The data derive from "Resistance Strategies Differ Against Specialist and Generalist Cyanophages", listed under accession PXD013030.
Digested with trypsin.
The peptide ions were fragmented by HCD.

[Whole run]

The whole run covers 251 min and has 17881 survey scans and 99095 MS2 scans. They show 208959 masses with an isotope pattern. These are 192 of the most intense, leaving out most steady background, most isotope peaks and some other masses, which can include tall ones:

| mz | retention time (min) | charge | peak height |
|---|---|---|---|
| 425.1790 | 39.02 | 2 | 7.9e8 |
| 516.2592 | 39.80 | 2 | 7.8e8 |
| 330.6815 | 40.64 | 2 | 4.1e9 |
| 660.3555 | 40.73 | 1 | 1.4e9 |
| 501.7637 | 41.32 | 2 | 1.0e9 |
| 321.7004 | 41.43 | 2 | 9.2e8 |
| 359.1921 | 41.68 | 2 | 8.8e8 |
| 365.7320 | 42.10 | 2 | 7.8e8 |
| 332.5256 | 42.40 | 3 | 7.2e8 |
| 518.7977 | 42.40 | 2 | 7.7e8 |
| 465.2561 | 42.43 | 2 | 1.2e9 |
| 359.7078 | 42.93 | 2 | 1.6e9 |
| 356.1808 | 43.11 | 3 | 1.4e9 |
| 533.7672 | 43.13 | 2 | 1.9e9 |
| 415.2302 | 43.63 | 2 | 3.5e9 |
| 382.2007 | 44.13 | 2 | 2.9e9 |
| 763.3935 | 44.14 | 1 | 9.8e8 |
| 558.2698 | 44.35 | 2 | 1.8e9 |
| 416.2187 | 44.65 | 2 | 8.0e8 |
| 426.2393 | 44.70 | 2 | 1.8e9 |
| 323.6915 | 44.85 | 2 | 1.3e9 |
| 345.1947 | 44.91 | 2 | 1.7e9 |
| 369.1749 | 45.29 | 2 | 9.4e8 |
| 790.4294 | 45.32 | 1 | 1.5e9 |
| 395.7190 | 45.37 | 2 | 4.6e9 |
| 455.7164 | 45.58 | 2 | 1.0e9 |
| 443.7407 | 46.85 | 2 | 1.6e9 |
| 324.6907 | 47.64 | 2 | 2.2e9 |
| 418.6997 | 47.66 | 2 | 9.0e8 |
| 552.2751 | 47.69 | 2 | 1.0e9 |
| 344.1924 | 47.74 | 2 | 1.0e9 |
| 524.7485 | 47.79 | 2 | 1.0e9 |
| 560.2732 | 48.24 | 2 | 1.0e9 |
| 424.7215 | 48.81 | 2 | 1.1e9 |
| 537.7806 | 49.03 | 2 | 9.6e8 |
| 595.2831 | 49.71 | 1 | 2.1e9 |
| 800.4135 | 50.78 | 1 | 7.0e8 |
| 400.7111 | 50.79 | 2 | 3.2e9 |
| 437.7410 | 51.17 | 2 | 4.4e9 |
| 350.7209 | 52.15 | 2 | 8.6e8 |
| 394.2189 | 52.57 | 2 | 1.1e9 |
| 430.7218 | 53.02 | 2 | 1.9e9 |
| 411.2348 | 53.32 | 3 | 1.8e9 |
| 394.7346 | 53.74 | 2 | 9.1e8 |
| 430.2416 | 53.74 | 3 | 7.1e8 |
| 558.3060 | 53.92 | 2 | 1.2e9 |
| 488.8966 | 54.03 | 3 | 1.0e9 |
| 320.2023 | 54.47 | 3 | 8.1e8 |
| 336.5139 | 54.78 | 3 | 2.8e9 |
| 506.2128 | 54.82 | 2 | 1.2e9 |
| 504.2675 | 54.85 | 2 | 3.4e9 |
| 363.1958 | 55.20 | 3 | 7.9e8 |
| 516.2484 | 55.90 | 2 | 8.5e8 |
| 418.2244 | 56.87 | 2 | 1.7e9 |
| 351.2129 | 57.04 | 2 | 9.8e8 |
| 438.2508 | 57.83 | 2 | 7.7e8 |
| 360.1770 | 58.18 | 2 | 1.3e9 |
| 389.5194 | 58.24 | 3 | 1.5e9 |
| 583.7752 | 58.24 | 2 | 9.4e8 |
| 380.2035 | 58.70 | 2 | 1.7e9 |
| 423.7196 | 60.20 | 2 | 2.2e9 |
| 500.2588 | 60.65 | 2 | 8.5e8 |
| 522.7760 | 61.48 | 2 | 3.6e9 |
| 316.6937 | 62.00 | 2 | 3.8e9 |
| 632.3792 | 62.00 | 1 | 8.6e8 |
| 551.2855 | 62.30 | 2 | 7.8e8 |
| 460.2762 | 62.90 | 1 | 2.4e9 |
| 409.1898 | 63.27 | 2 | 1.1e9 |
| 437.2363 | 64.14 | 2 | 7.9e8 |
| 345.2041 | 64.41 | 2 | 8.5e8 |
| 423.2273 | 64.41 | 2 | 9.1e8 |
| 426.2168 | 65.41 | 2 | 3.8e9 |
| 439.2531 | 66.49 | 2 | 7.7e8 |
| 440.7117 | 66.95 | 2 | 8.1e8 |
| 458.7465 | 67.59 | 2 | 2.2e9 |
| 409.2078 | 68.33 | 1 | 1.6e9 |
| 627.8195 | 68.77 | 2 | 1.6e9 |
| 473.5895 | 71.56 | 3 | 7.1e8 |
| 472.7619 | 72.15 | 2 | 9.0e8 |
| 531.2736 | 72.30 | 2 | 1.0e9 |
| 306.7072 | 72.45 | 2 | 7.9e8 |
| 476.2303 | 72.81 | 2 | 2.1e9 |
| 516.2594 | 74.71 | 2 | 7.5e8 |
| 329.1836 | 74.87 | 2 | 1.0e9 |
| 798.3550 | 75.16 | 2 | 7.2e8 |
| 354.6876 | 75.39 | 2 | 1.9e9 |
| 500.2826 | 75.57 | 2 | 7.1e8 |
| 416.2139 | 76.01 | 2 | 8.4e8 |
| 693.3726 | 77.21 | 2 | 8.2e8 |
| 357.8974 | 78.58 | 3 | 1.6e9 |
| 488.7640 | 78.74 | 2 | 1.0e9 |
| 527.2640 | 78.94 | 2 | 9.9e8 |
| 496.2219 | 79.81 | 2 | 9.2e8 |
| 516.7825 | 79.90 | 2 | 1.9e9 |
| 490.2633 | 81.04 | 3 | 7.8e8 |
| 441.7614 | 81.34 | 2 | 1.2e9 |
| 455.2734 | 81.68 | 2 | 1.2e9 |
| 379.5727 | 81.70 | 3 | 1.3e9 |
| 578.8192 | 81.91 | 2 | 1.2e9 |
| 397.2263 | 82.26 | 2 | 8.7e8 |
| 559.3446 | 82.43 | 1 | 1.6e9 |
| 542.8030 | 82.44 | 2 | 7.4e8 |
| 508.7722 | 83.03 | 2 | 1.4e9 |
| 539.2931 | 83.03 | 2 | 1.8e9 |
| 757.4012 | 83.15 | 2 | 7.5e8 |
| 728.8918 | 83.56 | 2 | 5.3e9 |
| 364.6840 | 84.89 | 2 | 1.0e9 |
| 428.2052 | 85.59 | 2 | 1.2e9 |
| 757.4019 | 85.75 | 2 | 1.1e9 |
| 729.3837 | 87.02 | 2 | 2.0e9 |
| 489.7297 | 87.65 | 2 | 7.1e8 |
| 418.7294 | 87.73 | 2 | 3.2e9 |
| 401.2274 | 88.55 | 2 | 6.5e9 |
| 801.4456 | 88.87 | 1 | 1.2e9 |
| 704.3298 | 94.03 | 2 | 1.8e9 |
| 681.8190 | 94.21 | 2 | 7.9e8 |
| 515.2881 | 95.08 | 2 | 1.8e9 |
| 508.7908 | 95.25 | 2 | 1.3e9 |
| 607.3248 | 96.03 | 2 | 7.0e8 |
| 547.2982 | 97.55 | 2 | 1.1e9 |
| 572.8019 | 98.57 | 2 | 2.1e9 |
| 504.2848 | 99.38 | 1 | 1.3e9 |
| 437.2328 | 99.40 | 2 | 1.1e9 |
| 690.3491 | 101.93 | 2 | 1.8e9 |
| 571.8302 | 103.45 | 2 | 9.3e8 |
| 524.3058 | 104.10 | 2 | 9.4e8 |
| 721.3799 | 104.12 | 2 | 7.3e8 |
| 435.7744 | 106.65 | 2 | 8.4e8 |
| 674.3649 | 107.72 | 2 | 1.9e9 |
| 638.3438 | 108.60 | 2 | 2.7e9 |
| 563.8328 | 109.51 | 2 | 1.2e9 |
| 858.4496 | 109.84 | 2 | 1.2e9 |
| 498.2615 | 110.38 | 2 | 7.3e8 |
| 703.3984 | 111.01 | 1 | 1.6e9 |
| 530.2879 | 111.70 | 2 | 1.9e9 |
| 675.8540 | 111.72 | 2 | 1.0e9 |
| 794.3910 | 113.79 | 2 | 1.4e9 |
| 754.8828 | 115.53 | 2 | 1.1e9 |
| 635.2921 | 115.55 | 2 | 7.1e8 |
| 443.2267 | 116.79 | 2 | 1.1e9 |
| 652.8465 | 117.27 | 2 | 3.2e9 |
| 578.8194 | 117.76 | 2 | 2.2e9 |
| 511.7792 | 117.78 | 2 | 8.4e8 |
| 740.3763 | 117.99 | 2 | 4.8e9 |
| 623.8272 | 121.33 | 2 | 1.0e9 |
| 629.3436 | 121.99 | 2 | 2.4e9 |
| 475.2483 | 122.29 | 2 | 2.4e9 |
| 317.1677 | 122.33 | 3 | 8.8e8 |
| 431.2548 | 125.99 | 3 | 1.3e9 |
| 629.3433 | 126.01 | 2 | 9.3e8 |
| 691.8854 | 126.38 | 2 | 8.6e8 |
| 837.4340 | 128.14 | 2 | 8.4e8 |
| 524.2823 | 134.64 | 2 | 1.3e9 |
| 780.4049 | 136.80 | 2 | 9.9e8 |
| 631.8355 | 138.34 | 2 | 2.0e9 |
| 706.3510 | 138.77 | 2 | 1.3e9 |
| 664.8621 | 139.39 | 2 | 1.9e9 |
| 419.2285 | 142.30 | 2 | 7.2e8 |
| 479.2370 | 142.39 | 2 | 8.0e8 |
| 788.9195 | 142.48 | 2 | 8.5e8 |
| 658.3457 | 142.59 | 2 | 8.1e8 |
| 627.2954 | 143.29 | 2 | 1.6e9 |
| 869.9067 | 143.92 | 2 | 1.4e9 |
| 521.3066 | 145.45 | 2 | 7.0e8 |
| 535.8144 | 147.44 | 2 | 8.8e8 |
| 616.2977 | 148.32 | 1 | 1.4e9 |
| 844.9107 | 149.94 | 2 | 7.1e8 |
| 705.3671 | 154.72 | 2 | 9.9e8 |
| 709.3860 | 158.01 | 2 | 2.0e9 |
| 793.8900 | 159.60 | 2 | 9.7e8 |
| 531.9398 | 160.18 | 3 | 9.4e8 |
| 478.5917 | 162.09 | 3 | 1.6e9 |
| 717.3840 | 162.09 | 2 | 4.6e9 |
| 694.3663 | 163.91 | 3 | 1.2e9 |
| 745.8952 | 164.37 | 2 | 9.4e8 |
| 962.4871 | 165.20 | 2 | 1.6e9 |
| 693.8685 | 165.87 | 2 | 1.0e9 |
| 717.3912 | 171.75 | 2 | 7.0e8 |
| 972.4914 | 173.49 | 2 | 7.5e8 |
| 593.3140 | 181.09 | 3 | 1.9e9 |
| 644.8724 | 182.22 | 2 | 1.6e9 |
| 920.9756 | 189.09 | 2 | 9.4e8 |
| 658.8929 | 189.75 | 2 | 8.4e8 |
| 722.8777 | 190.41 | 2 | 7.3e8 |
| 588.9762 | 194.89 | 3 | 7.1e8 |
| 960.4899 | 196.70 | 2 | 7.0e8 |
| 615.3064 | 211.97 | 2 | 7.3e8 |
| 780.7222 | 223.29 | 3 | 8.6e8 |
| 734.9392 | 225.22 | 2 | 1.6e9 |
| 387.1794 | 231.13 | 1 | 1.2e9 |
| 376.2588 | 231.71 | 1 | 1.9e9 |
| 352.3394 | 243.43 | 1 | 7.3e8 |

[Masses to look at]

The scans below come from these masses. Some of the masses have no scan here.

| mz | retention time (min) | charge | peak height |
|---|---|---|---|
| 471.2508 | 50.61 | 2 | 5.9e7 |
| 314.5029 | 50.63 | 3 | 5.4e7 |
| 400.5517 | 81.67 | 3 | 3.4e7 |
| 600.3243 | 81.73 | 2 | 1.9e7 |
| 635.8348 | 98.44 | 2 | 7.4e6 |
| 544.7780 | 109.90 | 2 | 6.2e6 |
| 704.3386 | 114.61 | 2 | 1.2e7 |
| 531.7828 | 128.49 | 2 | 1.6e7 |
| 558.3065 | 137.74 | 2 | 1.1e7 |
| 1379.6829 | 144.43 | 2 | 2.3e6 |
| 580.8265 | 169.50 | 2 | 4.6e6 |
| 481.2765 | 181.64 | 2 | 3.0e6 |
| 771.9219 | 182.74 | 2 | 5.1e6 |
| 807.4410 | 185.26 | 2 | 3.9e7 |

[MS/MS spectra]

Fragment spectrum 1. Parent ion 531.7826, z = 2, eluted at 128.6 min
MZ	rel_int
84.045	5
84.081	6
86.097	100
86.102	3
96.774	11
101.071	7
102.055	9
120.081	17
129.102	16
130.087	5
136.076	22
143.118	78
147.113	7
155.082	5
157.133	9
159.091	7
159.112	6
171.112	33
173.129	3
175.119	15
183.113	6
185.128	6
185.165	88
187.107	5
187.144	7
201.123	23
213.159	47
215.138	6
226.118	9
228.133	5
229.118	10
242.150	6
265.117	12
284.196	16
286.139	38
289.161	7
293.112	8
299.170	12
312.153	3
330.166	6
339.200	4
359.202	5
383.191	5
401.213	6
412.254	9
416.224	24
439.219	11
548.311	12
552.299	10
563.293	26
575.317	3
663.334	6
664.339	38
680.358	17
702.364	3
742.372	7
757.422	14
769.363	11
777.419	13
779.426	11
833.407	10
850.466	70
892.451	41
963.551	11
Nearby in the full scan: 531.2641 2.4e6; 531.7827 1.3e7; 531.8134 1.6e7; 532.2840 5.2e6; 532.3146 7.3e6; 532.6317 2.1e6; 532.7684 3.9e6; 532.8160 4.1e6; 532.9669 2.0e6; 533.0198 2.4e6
Sequences that fit:
1) AVDLTFGPSR (confidence 0.99)
What each peak is: 175.12 (y1); 359.20 (y3); 416.22 (y4); 563.29 (y5); 664.34 (y6); 777.42 (y7); 892.45 (y8); 171.11 (b2); 286.14 (b3); 143.12 (a2); 155.08 (int(GP)); 187.14 (int(LT-CO)); 201.12 (int(DL-CO)); 215.14 (int(LT)); 229.12 (int(DL)); 312.15 (int(DLT-H2O)); 330.17 (int(DLT)); 86.10 (immonium L/I); 120.08 (immonium F)

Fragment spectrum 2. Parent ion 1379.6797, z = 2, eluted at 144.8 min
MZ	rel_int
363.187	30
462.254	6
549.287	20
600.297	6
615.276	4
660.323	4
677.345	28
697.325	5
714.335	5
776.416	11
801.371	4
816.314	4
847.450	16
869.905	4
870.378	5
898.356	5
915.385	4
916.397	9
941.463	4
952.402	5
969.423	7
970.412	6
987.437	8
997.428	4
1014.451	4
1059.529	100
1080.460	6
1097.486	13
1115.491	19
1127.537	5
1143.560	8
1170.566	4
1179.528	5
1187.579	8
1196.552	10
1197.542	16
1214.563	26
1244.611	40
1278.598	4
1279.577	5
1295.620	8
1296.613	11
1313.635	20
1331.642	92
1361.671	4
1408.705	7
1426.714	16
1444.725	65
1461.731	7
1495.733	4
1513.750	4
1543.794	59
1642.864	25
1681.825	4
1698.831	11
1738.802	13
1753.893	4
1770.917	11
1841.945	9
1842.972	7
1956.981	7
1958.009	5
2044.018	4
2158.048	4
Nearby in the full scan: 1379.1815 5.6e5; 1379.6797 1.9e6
Sequences that fit:
1) VSIANDNSDAQVVISGQPDAVQSVSEK via the M+1 peak (confidence 0.99)
What each peak is: 363.19 (y3); 462.25 (y4); 549.29 (y5); 677.35 (y6); 776.42 (y7); 847.45 (y8); 1059.53 (y10); 1187.58 (y11); 1244.61 (y12); 1331.64 (y13); 1444.73 (y14); 1543.79 (y15); 1642.86 (y16); 1770.92 (y17); 1841.95 (y18); 1956.98 (y19); 2044.02 (y20); 2158.05 (y21); 600.30 (b6); 714.34 (b7); 801.37 (b8); 916.40 (b9); 987.44 (b10); 1115.49 (b11); 1214.56 (b12); 1313.64 (b13); 1426.71 (b14); 1513.75 (b15); 1698.83 (b17); 660.32 (y6-NH3); 1170.57 (y11-NH3); 1753.89 (y17-NH3); 969.42 (b10-H2O); 970.41 (b10-NH3); 1097.49 (b11-H2O); 1196.55 (b12-H2O); 1197.54 (b12-NH3); 1295.62 (b13-H2O); 1296.61 (b13-NH3); 1408.71 (b14-H2O); 1495.73 (b15-H2O)

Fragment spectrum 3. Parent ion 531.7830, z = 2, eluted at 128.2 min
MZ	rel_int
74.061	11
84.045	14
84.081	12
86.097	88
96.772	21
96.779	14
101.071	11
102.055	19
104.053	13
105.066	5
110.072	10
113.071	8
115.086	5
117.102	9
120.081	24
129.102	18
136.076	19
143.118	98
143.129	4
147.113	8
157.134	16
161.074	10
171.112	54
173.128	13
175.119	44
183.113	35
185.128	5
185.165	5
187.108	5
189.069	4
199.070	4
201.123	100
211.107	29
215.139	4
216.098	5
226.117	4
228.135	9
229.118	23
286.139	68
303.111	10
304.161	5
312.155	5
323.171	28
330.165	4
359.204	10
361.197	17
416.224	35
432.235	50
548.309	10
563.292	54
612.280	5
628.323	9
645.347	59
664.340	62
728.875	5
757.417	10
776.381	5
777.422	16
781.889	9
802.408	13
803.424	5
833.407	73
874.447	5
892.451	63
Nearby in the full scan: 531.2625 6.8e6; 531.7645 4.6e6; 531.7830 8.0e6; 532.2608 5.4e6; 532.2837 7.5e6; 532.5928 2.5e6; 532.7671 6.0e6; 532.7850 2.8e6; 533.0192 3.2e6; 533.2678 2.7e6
The same precursor as scan 1 and at about the same time. Recurring here: scan 1's b3, y1, y3, y4, y5, y6, y7 and y8.
Sequences that fit:
1) AVDLTFGPSR (confidence 0.99)
What each peak is: 175.12 (y1); 359.20 (y3); 416.22 (y4); 563.29 (y5); 664.34 (y6); 777.42 (y7); 892.45 (y8); 171.11 (b2); 286.14 (b3); 874.45 (y8-H2O); 143.12 (a2); 201.12 (int(DL-CO)); 215.14 (int(LT)); 229.12 (int(DL)); 312.16 (int(DLT-H2O)); 330.17 (int(DLT)); 74.06 (immonium T); 86.10 (immonium L/I); 120.08 (immonium F)

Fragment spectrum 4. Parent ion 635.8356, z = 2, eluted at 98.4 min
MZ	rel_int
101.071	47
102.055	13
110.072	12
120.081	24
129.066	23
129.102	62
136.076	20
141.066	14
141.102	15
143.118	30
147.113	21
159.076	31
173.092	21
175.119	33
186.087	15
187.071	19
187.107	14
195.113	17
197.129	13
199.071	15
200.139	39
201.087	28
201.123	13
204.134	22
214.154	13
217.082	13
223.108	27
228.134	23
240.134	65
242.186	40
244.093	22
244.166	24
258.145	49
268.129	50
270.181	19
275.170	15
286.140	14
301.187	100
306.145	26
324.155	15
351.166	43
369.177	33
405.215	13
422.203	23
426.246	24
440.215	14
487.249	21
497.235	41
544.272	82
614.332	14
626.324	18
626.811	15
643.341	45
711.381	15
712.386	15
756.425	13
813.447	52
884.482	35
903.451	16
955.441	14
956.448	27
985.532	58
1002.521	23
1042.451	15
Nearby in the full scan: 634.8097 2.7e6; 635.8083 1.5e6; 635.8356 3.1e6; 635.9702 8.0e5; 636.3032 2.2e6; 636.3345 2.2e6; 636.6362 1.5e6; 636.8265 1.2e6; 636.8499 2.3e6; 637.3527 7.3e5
Sequences that fit:
1) [Carbamidomethyl]-EVTAGLVGPDAGK (confidence 0.60)
2) E[Carbamidomethyl]VTAGLVGPDAGK (confidence 0.25)
3) none of these (confidence 0.15)
What each peak is (best match): 147.11 (y1); 204.13 (y2); 275.17 (y3); 487.25 (y5); 544.27 (y6); 643.34 (y7); 756.43 (y8); 813.45 (y9); 884.48 (y10); 985.53 (y11); 187.07 (b1); 286.14 (b2); 129.10 (y1-H2O); 187.11 (y2-NH3); 268.13 (b2-H2O); 369.18 (b3-H2O); 440.22 (b4-H2O); 497.24 (b5-H2O); 159.08 (a1); 258.15 (a2); 244.09 (int(DAG)); 270.18 (int(GLV)); 102.06 (immonium E)

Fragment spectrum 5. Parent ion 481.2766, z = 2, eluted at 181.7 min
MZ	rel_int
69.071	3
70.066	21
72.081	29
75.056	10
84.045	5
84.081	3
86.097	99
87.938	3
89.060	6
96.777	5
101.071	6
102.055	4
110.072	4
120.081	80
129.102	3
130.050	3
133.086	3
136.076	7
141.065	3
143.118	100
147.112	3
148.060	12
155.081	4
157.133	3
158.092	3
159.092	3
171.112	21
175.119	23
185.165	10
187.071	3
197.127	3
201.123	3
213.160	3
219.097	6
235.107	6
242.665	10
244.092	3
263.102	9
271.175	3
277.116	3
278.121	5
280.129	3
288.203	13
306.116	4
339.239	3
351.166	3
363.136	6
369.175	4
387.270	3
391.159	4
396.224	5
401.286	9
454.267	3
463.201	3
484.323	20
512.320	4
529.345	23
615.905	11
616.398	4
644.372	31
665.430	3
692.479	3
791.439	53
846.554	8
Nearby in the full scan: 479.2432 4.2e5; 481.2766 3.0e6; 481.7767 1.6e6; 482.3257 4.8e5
Sequences that fit:
1) GIFDQLIR (confidence 0.99)
What each peak is: 175.12 (y1); 288.20 (y2); 401.29 (y3); 529.35 (y4); 644.37 (y5); 791.44 (y6); 396.22 (y6²⁺); 171.11 (b2); 158.09 (y1-NH3); 271.18 (y2-NH3); 512.32 (y4-NH3); 143.12 (a2); 235.11 (int(FD-CO)); 244.09 (int(DQ)); 263.10 (int(FD)); 391.16 (int(FDQ)); 84.05 (immonium Q-NH3); 86.10 (immonium L/I); 101.07 (immonium Q); 120.08 (immonium F)

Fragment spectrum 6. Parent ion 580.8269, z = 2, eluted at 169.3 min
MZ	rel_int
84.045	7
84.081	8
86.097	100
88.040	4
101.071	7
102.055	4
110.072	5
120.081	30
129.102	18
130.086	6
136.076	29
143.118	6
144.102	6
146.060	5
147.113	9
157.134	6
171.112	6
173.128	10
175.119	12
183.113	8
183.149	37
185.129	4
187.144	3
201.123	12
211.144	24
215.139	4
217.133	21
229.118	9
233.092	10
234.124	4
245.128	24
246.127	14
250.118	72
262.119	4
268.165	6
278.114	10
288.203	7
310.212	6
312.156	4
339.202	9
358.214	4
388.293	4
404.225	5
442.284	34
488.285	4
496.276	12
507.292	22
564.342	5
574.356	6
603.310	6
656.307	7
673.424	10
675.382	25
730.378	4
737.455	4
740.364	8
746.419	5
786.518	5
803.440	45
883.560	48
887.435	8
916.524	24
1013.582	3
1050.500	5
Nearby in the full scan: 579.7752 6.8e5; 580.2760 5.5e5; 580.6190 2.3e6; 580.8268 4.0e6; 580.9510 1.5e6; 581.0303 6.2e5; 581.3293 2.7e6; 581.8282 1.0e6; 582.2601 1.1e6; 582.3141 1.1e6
Sequences that fit:
1) FPIGAPFNGLK (confidence 0.98)
What each peak is: 147.11 (y1); 675.38 (y6); 746.42 (y7); 803.44 (y8); 916.52 (y9); 1013.58 (y10); 507.29 (y10²⁺); 245.13 (b2); 358.21 (b3); 129.10 (y1-H2O); 130.09 (y1-NH3); 217.13 (a2); 268.17 (int(PIG)); 339.20 (int(PIGA)); 84.08 (immonium K-NH3); 86.10 (immonium L/I); 120.08 (immonium F)

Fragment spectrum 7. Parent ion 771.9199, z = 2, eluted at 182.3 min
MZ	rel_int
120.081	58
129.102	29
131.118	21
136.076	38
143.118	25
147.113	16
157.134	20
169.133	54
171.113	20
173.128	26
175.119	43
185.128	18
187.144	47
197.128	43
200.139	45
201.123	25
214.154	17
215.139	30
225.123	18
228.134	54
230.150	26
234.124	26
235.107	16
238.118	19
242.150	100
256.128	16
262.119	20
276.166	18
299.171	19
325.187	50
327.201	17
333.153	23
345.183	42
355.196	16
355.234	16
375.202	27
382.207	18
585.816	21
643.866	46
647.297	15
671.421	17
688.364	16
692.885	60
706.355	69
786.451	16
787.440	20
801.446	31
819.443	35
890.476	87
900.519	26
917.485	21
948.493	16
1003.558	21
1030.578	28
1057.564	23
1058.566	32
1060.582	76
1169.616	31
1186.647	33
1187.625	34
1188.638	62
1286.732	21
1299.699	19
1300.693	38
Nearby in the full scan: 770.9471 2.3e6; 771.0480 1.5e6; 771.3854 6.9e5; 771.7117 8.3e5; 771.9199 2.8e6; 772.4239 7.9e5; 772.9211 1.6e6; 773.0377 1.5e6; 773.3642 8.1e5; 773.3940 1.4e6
Sequences that fit:
1) ASPVQGIALGMIETR (confidence 0.99)
What each peak is: 175.12 (y1); 276.17 (y2); 706.36 (y6); 819.44 (y7); 890.48 (y8); 1003.56 (y9); 1060.58 (y10); 1188.64 (y11); 692.89 (y13²⁺); 256.13 (b3); 355.20 (b4); 585.82 (y11-H2O²⁺); 238.12 (b3-H2O); 228.13 (a3); 327.20 (a4); 242.15 (int(GIA)); 299.17 (int(QGI)); 325.19 (int(PVQ)); 355.23 (int(GIAL)); 382.21 (int(PVQG))

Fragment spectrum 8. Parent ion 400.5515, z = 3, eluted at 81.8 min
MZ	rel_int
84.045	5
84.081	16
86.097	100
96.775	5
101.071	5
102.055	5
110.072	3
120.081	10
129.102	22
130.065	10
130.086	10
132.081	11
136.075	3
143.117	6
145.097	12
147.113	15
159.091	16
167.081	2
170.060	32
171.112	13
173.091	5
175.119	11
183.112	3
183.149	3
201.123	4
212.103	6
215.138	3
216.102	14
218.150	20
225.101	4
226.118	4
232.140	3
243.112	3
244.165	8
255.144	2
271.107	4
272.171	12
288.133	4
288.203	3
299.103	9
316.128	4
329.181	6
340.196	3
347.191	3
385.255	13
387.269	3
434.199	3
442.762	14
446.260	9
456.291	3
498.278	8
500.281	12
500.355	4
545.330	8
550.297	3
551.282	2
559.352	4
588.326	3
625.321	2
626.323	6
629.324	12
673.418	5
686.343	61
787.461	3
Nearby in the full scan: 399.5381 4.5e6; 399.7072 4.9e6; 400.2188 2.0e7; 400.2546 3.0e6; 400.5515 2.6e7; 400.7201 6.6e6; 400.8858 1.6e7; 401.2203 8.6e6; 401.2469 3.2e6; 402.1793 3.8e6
Sequences that fit:
1) WEPNKVVEAK (confidence 0.99)
What each peak is: 147.11 (y1); 218.15 (y2); 347.19 (y3); 446.26 (y4); 545.33 (y5); 673.42 (y6); 787.46 (y7); 442.76 (y8²⁺); 316.13 (b2); 129.10 (y1-H2O); 130.09 (y1-NH3); 201.12 (y2-NH3); 329.18 (y3-H2O); 498.28 (y9-H2O²⁺); 288.13 (a2); 340.20 (int(PNK)); 84.05 (immonium E-H2O); 84.08 (immonium K-NH3); 102.06 (immonium E); 159.09 (immonium W)

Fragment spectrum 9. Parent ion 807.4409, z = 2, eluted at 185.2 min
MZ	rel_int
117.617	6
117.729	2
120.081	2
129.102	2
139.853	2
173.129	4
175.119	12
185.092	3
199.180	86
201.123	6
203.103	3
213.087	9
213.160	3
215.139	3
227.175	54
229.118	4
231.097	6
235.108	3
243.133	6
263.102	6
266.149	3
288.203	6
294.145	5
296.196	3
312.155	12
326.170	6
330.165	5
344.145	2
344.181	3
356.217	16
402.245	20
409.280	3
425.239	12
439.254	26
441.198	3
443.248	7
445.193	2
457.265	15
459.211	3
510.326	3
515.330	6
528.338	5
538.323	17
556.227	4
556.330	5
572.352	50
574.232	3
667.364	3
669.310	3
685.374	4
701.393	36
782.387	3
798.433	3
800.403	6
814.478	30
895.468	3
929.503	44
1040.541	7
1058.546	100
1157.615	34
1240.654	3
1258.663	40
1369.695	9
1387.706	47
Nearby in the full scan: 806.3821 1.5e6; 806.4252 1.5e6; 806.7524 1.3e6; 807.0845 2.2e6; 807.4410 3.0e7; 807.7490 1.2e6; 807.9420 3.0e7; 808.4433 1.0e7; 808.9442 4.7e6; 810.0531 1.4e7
Sequences that fit: no reliable match

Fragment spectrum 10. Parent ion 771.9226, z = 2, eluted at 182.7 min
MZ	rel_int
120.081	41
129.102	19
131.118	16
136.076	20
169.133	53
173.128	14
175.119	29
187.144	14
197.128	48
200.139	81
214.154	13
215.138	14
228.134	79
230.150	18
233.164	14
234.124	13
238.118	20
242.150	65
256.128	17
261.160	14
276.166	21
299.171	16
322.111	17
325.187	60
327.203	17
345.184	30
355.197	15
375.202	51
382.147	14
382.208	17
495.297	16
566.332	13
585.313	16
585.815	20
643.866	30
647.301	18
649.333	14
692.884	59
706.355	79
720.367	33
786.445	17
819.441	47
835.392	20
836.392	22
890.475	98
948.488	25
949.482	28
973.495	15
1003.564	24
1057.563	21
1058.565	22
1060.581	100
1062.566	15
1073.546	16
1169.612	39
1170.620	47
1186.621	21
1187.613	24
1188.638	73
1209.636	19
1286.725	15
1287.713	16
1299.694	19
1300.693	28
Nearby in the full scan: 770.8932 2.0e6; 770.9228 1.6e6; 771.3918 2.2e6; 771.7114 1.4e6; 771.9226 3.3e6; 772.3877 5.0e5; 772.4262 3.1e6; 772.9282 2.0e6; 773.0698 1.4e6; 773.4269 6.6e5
Same precursor as scan 7 and at about the same time. The peaks in common include scan 7's y2, y6, y7, y8, y9, y10, y11 and y13²⁺.
Sequences that fit:
1) ASPVQGIALGMIETR (confidence 0.99)
What each peak is: 175.12 (y1); 276.17 (y2); 649.33 (y5); 706.36 (y6); 819.44 (y7); 890.48 (y8); 1003.56 (y9); 1060.58 (y10); 1188.64 (y11); 1287.71 (y12); 692.88 (y13²⁺); 256.13 (b3); 355.20 (b4); 1170.62 (y11-H2O); 585.82 (y11-H2O²⁺); 238.12 (b3-H2O); 228.13 (a3); 327.20 (a4); 242.15 (int(GIA)); 299.17 (int(QGI)); 325.19 (int(PVQ)); 382.21 (int(PVQG)); 566.33 (int(PVQGIA))

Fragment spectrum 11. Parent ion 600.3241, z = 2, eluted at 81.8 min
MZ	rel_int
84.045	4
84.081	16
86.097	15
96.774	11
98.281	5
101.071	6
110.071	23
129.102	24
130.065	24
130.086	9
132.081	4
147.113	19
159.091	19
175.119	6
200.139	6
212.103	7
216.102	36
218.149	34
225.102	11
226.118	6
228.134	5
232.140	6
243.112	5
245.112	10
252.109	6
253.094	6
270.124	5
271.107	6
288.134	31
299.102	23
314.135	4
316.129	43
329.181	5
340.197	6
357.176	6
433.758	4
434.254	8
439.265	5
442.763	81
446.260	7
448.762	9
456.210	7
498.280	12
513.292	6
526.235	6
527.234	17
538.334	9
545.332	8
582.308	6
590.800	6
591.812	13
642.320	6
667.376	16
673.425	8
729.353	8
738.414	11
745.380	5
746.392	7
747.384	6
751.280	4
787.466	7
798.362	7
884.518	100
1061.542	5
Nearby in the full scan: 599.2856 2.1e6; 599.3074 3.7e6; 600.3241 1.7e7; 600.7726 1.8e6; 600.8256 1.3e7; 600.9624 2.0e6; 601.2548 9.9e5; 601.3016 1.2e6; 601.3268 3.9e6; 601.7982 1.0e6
The same neutral mass as scan 8, in a different charge state and at about the same time. The peaks in common include scan 8's b2, y1, y2, y4, y5, y6, y7 and y8²⁺.
Sequences that fit:
1) WEPNKVVEAK (confidence 0.99)
What each peak is: 147.11 (y1); 218.15 (y2); 446.26 (y4); 545.33 (y5); 673.43 (y6); 787.47 (y7); 884.52 (y8); 442.76 (y8²⁺); 316.13 (b2); 129.10 (y1-H2O); 130.09 (y1-NH3); 200.14 (y2-H2O); 329.18 (y3-H2O); 433.76 (y8-H2O²⁺); 434.25 (y8-NH3²⁺); 498.28 (y9-H2O²⁺); 288.13 (a2); 591.81 (parent-NH3²⁺); 212.10 (int(PN)); 340.20 (int(PNK)); 439.27 (int(PNKV)); 538.33 (int(PNKVV)); 667.38 (int(PNKVVE)); 84.05 (immonium E-H2O); 84.08 (immonium K-NH3); 159.09 (immonium W)

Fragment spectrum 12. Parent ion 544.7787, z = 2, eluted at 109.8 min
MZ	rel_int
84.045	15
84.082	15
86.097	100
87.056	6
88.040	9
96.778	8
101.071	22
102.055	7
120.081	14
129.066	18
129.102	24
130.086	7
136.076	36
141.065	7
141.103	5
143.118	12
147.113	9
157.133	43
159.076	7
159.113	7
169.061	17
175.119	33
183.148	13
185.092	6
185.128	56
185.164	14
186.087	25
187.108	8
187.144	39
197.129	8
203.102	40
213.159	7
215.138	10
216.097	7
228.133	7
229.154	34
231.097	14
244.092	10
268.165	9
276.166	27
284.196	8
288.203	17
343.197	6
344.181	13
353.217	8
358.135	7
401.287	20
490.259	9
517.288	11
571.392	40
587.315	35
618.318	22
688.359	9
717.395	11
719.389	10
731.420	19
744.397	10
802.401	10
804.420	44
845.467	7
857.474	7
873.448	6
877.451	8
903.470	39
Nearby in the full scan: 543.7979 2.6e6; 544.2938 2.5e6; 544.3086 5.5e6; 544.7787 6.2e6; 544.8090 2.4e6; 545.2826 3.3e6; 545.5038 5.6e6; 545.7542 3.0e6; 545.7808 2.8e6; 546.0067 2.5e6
Sequences that fit:
1) AGDNC[Carbamidomethyl]GLLLR (confidence 0.99)
What each peak is: 175.12 (y1); 288.20 (y2); 401.29 (y3); 571.39 (y5); 731.42 (y6); 845.47 (y7); 129.07 (b2); 244.09 (b3); 358.14 (b4); 101.07 (a2); 216.10 (a3); 284.20 (int(GLL)); 86.10 (immonium L/I); 87.06 (immonium N); 88.04 (immonium D)

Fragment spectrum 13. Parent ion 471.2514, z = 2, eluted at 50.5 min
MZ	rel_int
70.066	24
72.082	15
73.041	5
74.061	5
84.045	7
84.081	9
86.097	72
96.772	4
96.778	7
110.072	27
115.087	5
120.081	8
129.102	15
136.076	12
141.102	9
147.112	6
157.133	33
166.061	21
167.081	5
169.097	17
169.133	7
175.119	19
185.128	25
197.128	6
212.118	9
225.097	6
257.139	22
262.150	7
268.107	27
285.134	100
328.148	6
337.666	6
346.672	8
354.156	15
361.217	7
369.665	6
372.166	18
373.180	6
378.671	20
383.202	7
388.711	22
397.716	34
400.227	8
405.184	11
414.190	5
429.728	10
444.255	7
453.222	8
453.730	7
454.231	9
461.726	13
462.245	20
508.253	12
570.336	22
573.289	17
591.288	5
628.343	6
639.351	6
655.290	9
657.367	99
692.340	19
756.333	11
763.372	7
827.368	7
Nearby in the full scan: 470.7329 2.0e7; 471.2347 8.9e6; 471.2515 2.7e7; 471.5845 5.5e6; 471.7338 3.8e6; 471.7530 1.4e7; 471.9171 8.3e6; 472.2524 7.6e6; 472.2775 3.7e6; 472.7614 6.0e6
Sequences that fit:
1) FHSVAPQR (confidence 0.98)
What each peak is: 175.12 (y1); 400.23 (y3); 570.34 (y5); 657.37 (y6); 397.72 (y7²⁺); 285.13 (b2); 372.17 (b3); 383.20 (y3-NH3); 639.35 (y6-H2O); 388.71 (y7-H2O²⁺); 354.16 (b3-H2O); 453.22 (b4-H2O); 257.14 (a2); 462.25 (parent-H2O²⁺); 141.10 (int(AP-CO)); 169.10 (int(AP)); 225.10 (int(HS)); 70.07 (immonium P); 72.08 (immonium V); 84.05 (immonium Q-NH3); 110.07 (immonium H); 120.08 (immonium F)

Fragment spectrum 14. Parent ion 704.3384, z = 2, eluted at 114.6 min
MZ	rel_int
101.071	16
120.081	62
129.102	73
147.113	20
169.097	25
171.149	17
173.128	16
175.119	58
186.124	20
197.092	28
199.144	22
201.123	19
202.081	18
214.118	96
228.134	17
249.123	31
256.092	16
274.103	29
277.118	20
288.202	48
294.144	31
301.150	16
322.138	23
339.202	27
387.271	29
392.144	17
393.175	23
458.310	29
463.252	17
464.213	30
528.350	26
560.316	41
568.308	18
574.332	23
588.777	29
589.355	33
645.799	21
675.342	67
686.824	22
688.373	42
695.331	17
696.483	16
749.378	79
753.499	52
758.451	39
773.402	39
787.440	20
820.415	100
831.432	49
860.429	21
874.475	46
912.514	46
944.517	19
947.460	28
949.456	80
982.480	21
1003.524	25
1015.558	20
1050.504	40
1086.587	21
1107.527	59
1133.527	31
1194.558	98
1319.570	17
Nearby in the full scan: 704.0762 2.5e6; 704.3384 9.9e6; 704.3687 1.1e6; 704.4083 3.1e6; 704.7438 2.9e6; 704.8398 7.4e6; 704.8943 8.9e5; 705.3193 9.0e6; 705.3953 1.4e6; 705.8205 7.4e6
Sequences that fit:
1) VNSGTEAC[Carbamidomethyl]MAVLR (confidence 0.99)
What each peak is: 175.12 (y1); 288.20 (y2); 387.27 (y3); 458.31 (y4); 749.38 (y6); 820.42 (y7); 949.46 (y8); 1050.50 (y9); 1107.53 (y10); 1194.56 (y11); 214.12 (b2); 301.15 (b3); 588.78 (y11-H2O²⁺); 645.80 (y12-H2O²⁺); 197.09 (b2-NH3); 186.12 (a2); 695.33 (parent-H2O²⁺); 202.08 (int(NS))

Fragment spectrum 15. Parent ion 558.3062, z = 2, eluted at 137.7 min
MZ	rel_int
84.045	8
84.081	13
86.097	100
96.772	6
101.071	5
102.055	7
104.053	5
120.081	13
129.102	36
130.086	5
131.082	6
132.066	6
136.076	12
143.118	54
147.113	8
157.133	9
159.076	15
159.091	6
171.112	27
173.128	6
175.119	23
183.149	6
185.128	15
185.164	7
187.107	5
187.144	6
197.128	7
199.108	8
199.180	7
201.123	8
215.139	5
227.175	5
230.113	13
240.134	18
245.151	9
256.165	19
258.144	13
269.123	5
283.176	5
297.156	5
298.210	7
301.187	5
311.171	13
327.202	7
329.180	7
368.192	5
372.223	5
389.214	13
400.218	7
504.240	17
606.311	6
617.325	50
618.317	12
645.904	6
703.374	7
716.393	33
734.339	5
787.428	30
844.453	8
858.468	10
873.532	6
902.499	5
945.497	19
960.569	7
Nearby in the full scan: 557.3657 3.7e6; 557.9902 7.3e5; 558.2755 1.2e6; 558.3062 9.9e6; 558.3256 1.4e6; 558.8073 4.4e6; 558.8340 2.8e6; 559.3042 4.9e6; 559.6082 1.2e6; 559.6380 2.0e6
Sequences that fit:
1) GLSAAVLDVDR (confidence 0.99)
What each peak is: 175.12 (y1); 389.21 (y3); 504.24 (y4); 617.33 (y5); 716.39 (y6); 787.43 (y7); 858.47 (y8); 945.50 (y9); 171.11 (b2); 258.14 (b3); 329.18 (b4); 400.22 (b5); 240.13 (b3-H2O); 311.17 (b4-H2O); 143.12 (a2); 301.19 (a4); 372.22 (a5); 131.08 (int(SA-CO)); 159.08 (int(SA)); 173.13 (int(LS-CO)); 201.12 (int(LS)); 230.11 (int(SAA)); 86.10 (immonium L/I)

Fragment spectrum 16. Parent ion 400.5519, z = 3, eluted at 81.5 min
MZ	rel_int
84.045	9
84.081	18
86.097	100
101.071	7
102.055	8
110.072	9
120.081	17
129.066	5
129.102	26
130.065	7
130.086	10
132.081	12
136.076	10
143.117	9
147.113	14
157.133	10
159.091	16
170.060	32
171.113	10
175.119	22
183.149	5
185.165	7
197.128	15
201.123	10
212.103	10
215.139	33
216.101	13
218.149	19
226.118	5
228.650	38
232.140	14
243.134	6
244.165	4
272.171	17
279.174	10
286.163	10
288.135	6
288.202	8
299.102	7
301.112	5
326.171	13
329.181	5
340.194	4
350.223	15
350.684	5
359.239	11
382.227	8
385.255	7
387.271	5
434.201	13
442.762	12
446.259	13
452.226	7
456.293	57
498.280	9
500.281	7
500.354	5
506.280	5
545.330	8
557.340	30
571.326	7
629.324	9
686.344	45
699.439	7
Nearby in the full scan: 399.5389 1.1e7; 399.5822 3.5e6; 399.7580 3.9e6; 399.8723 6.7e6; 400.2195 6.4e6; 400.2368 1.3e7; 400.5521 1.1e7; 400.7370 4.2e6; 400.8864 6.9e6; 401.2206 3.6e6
Same neutral mass as scan 11, at another charge and at about the same time. Shared peaks include that scan's y1, y2, y4, y5 and y8²⁺.
Sequences that fit:
1) WEPNKVVEAK (confidence 0.90)
What each peak is: 147.11 (y1); 218.15 (y2); 446.26 (y4); 545.33 (y5); 442.76 (y8²⁺); 129.10 (y1-H2O); 130.09 (y1-NH3); 201.12 (y2-NH3); 329.18 (y3-H2O); 498.28 (y9-H2O²⁺); 288.14 (a2); 84.05 (immonium E-H2O); 84.08 (immonium K-NH3); 102.06 (immonium E); 159.09 (immonium W)

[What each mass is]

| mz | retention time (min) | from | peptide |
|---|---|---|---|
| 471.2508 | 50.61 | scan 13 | FHSVAPQR |
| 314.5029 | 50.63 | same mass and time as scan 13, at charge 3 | FHSVAPQR |
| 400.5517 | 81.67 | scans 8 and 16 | WEPNKVVEAK |
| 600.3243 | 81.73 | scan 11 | WEPNKVVEAK |
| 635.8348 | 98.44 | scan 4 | [Carbamidomethyl]-EVTAGLVGPDAGK (site uncertain) |
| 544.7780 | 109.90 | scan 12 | AGDNC[Carbamidomethyl]GLLLR |
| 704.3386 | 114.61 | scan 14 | VNSGTEAC[Carbamidomethyl]MAVLR |
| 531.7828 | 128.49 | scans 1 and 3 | AVDLTFGPSR |
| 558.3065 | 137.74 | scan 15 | GLSAAVLDVDR |
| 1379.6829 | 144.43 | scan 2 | VSIANDNSDAQVVISGQPDAVQSVSEK via the M+1 peak |
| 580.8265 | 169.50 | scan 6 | FPIGAPFNGLK |
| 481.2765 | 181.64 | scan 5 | GIFDQLIR |
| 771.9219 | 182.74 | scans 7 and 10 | ASPVQGIALGMIETR |
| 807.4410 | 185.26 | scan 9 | unknown |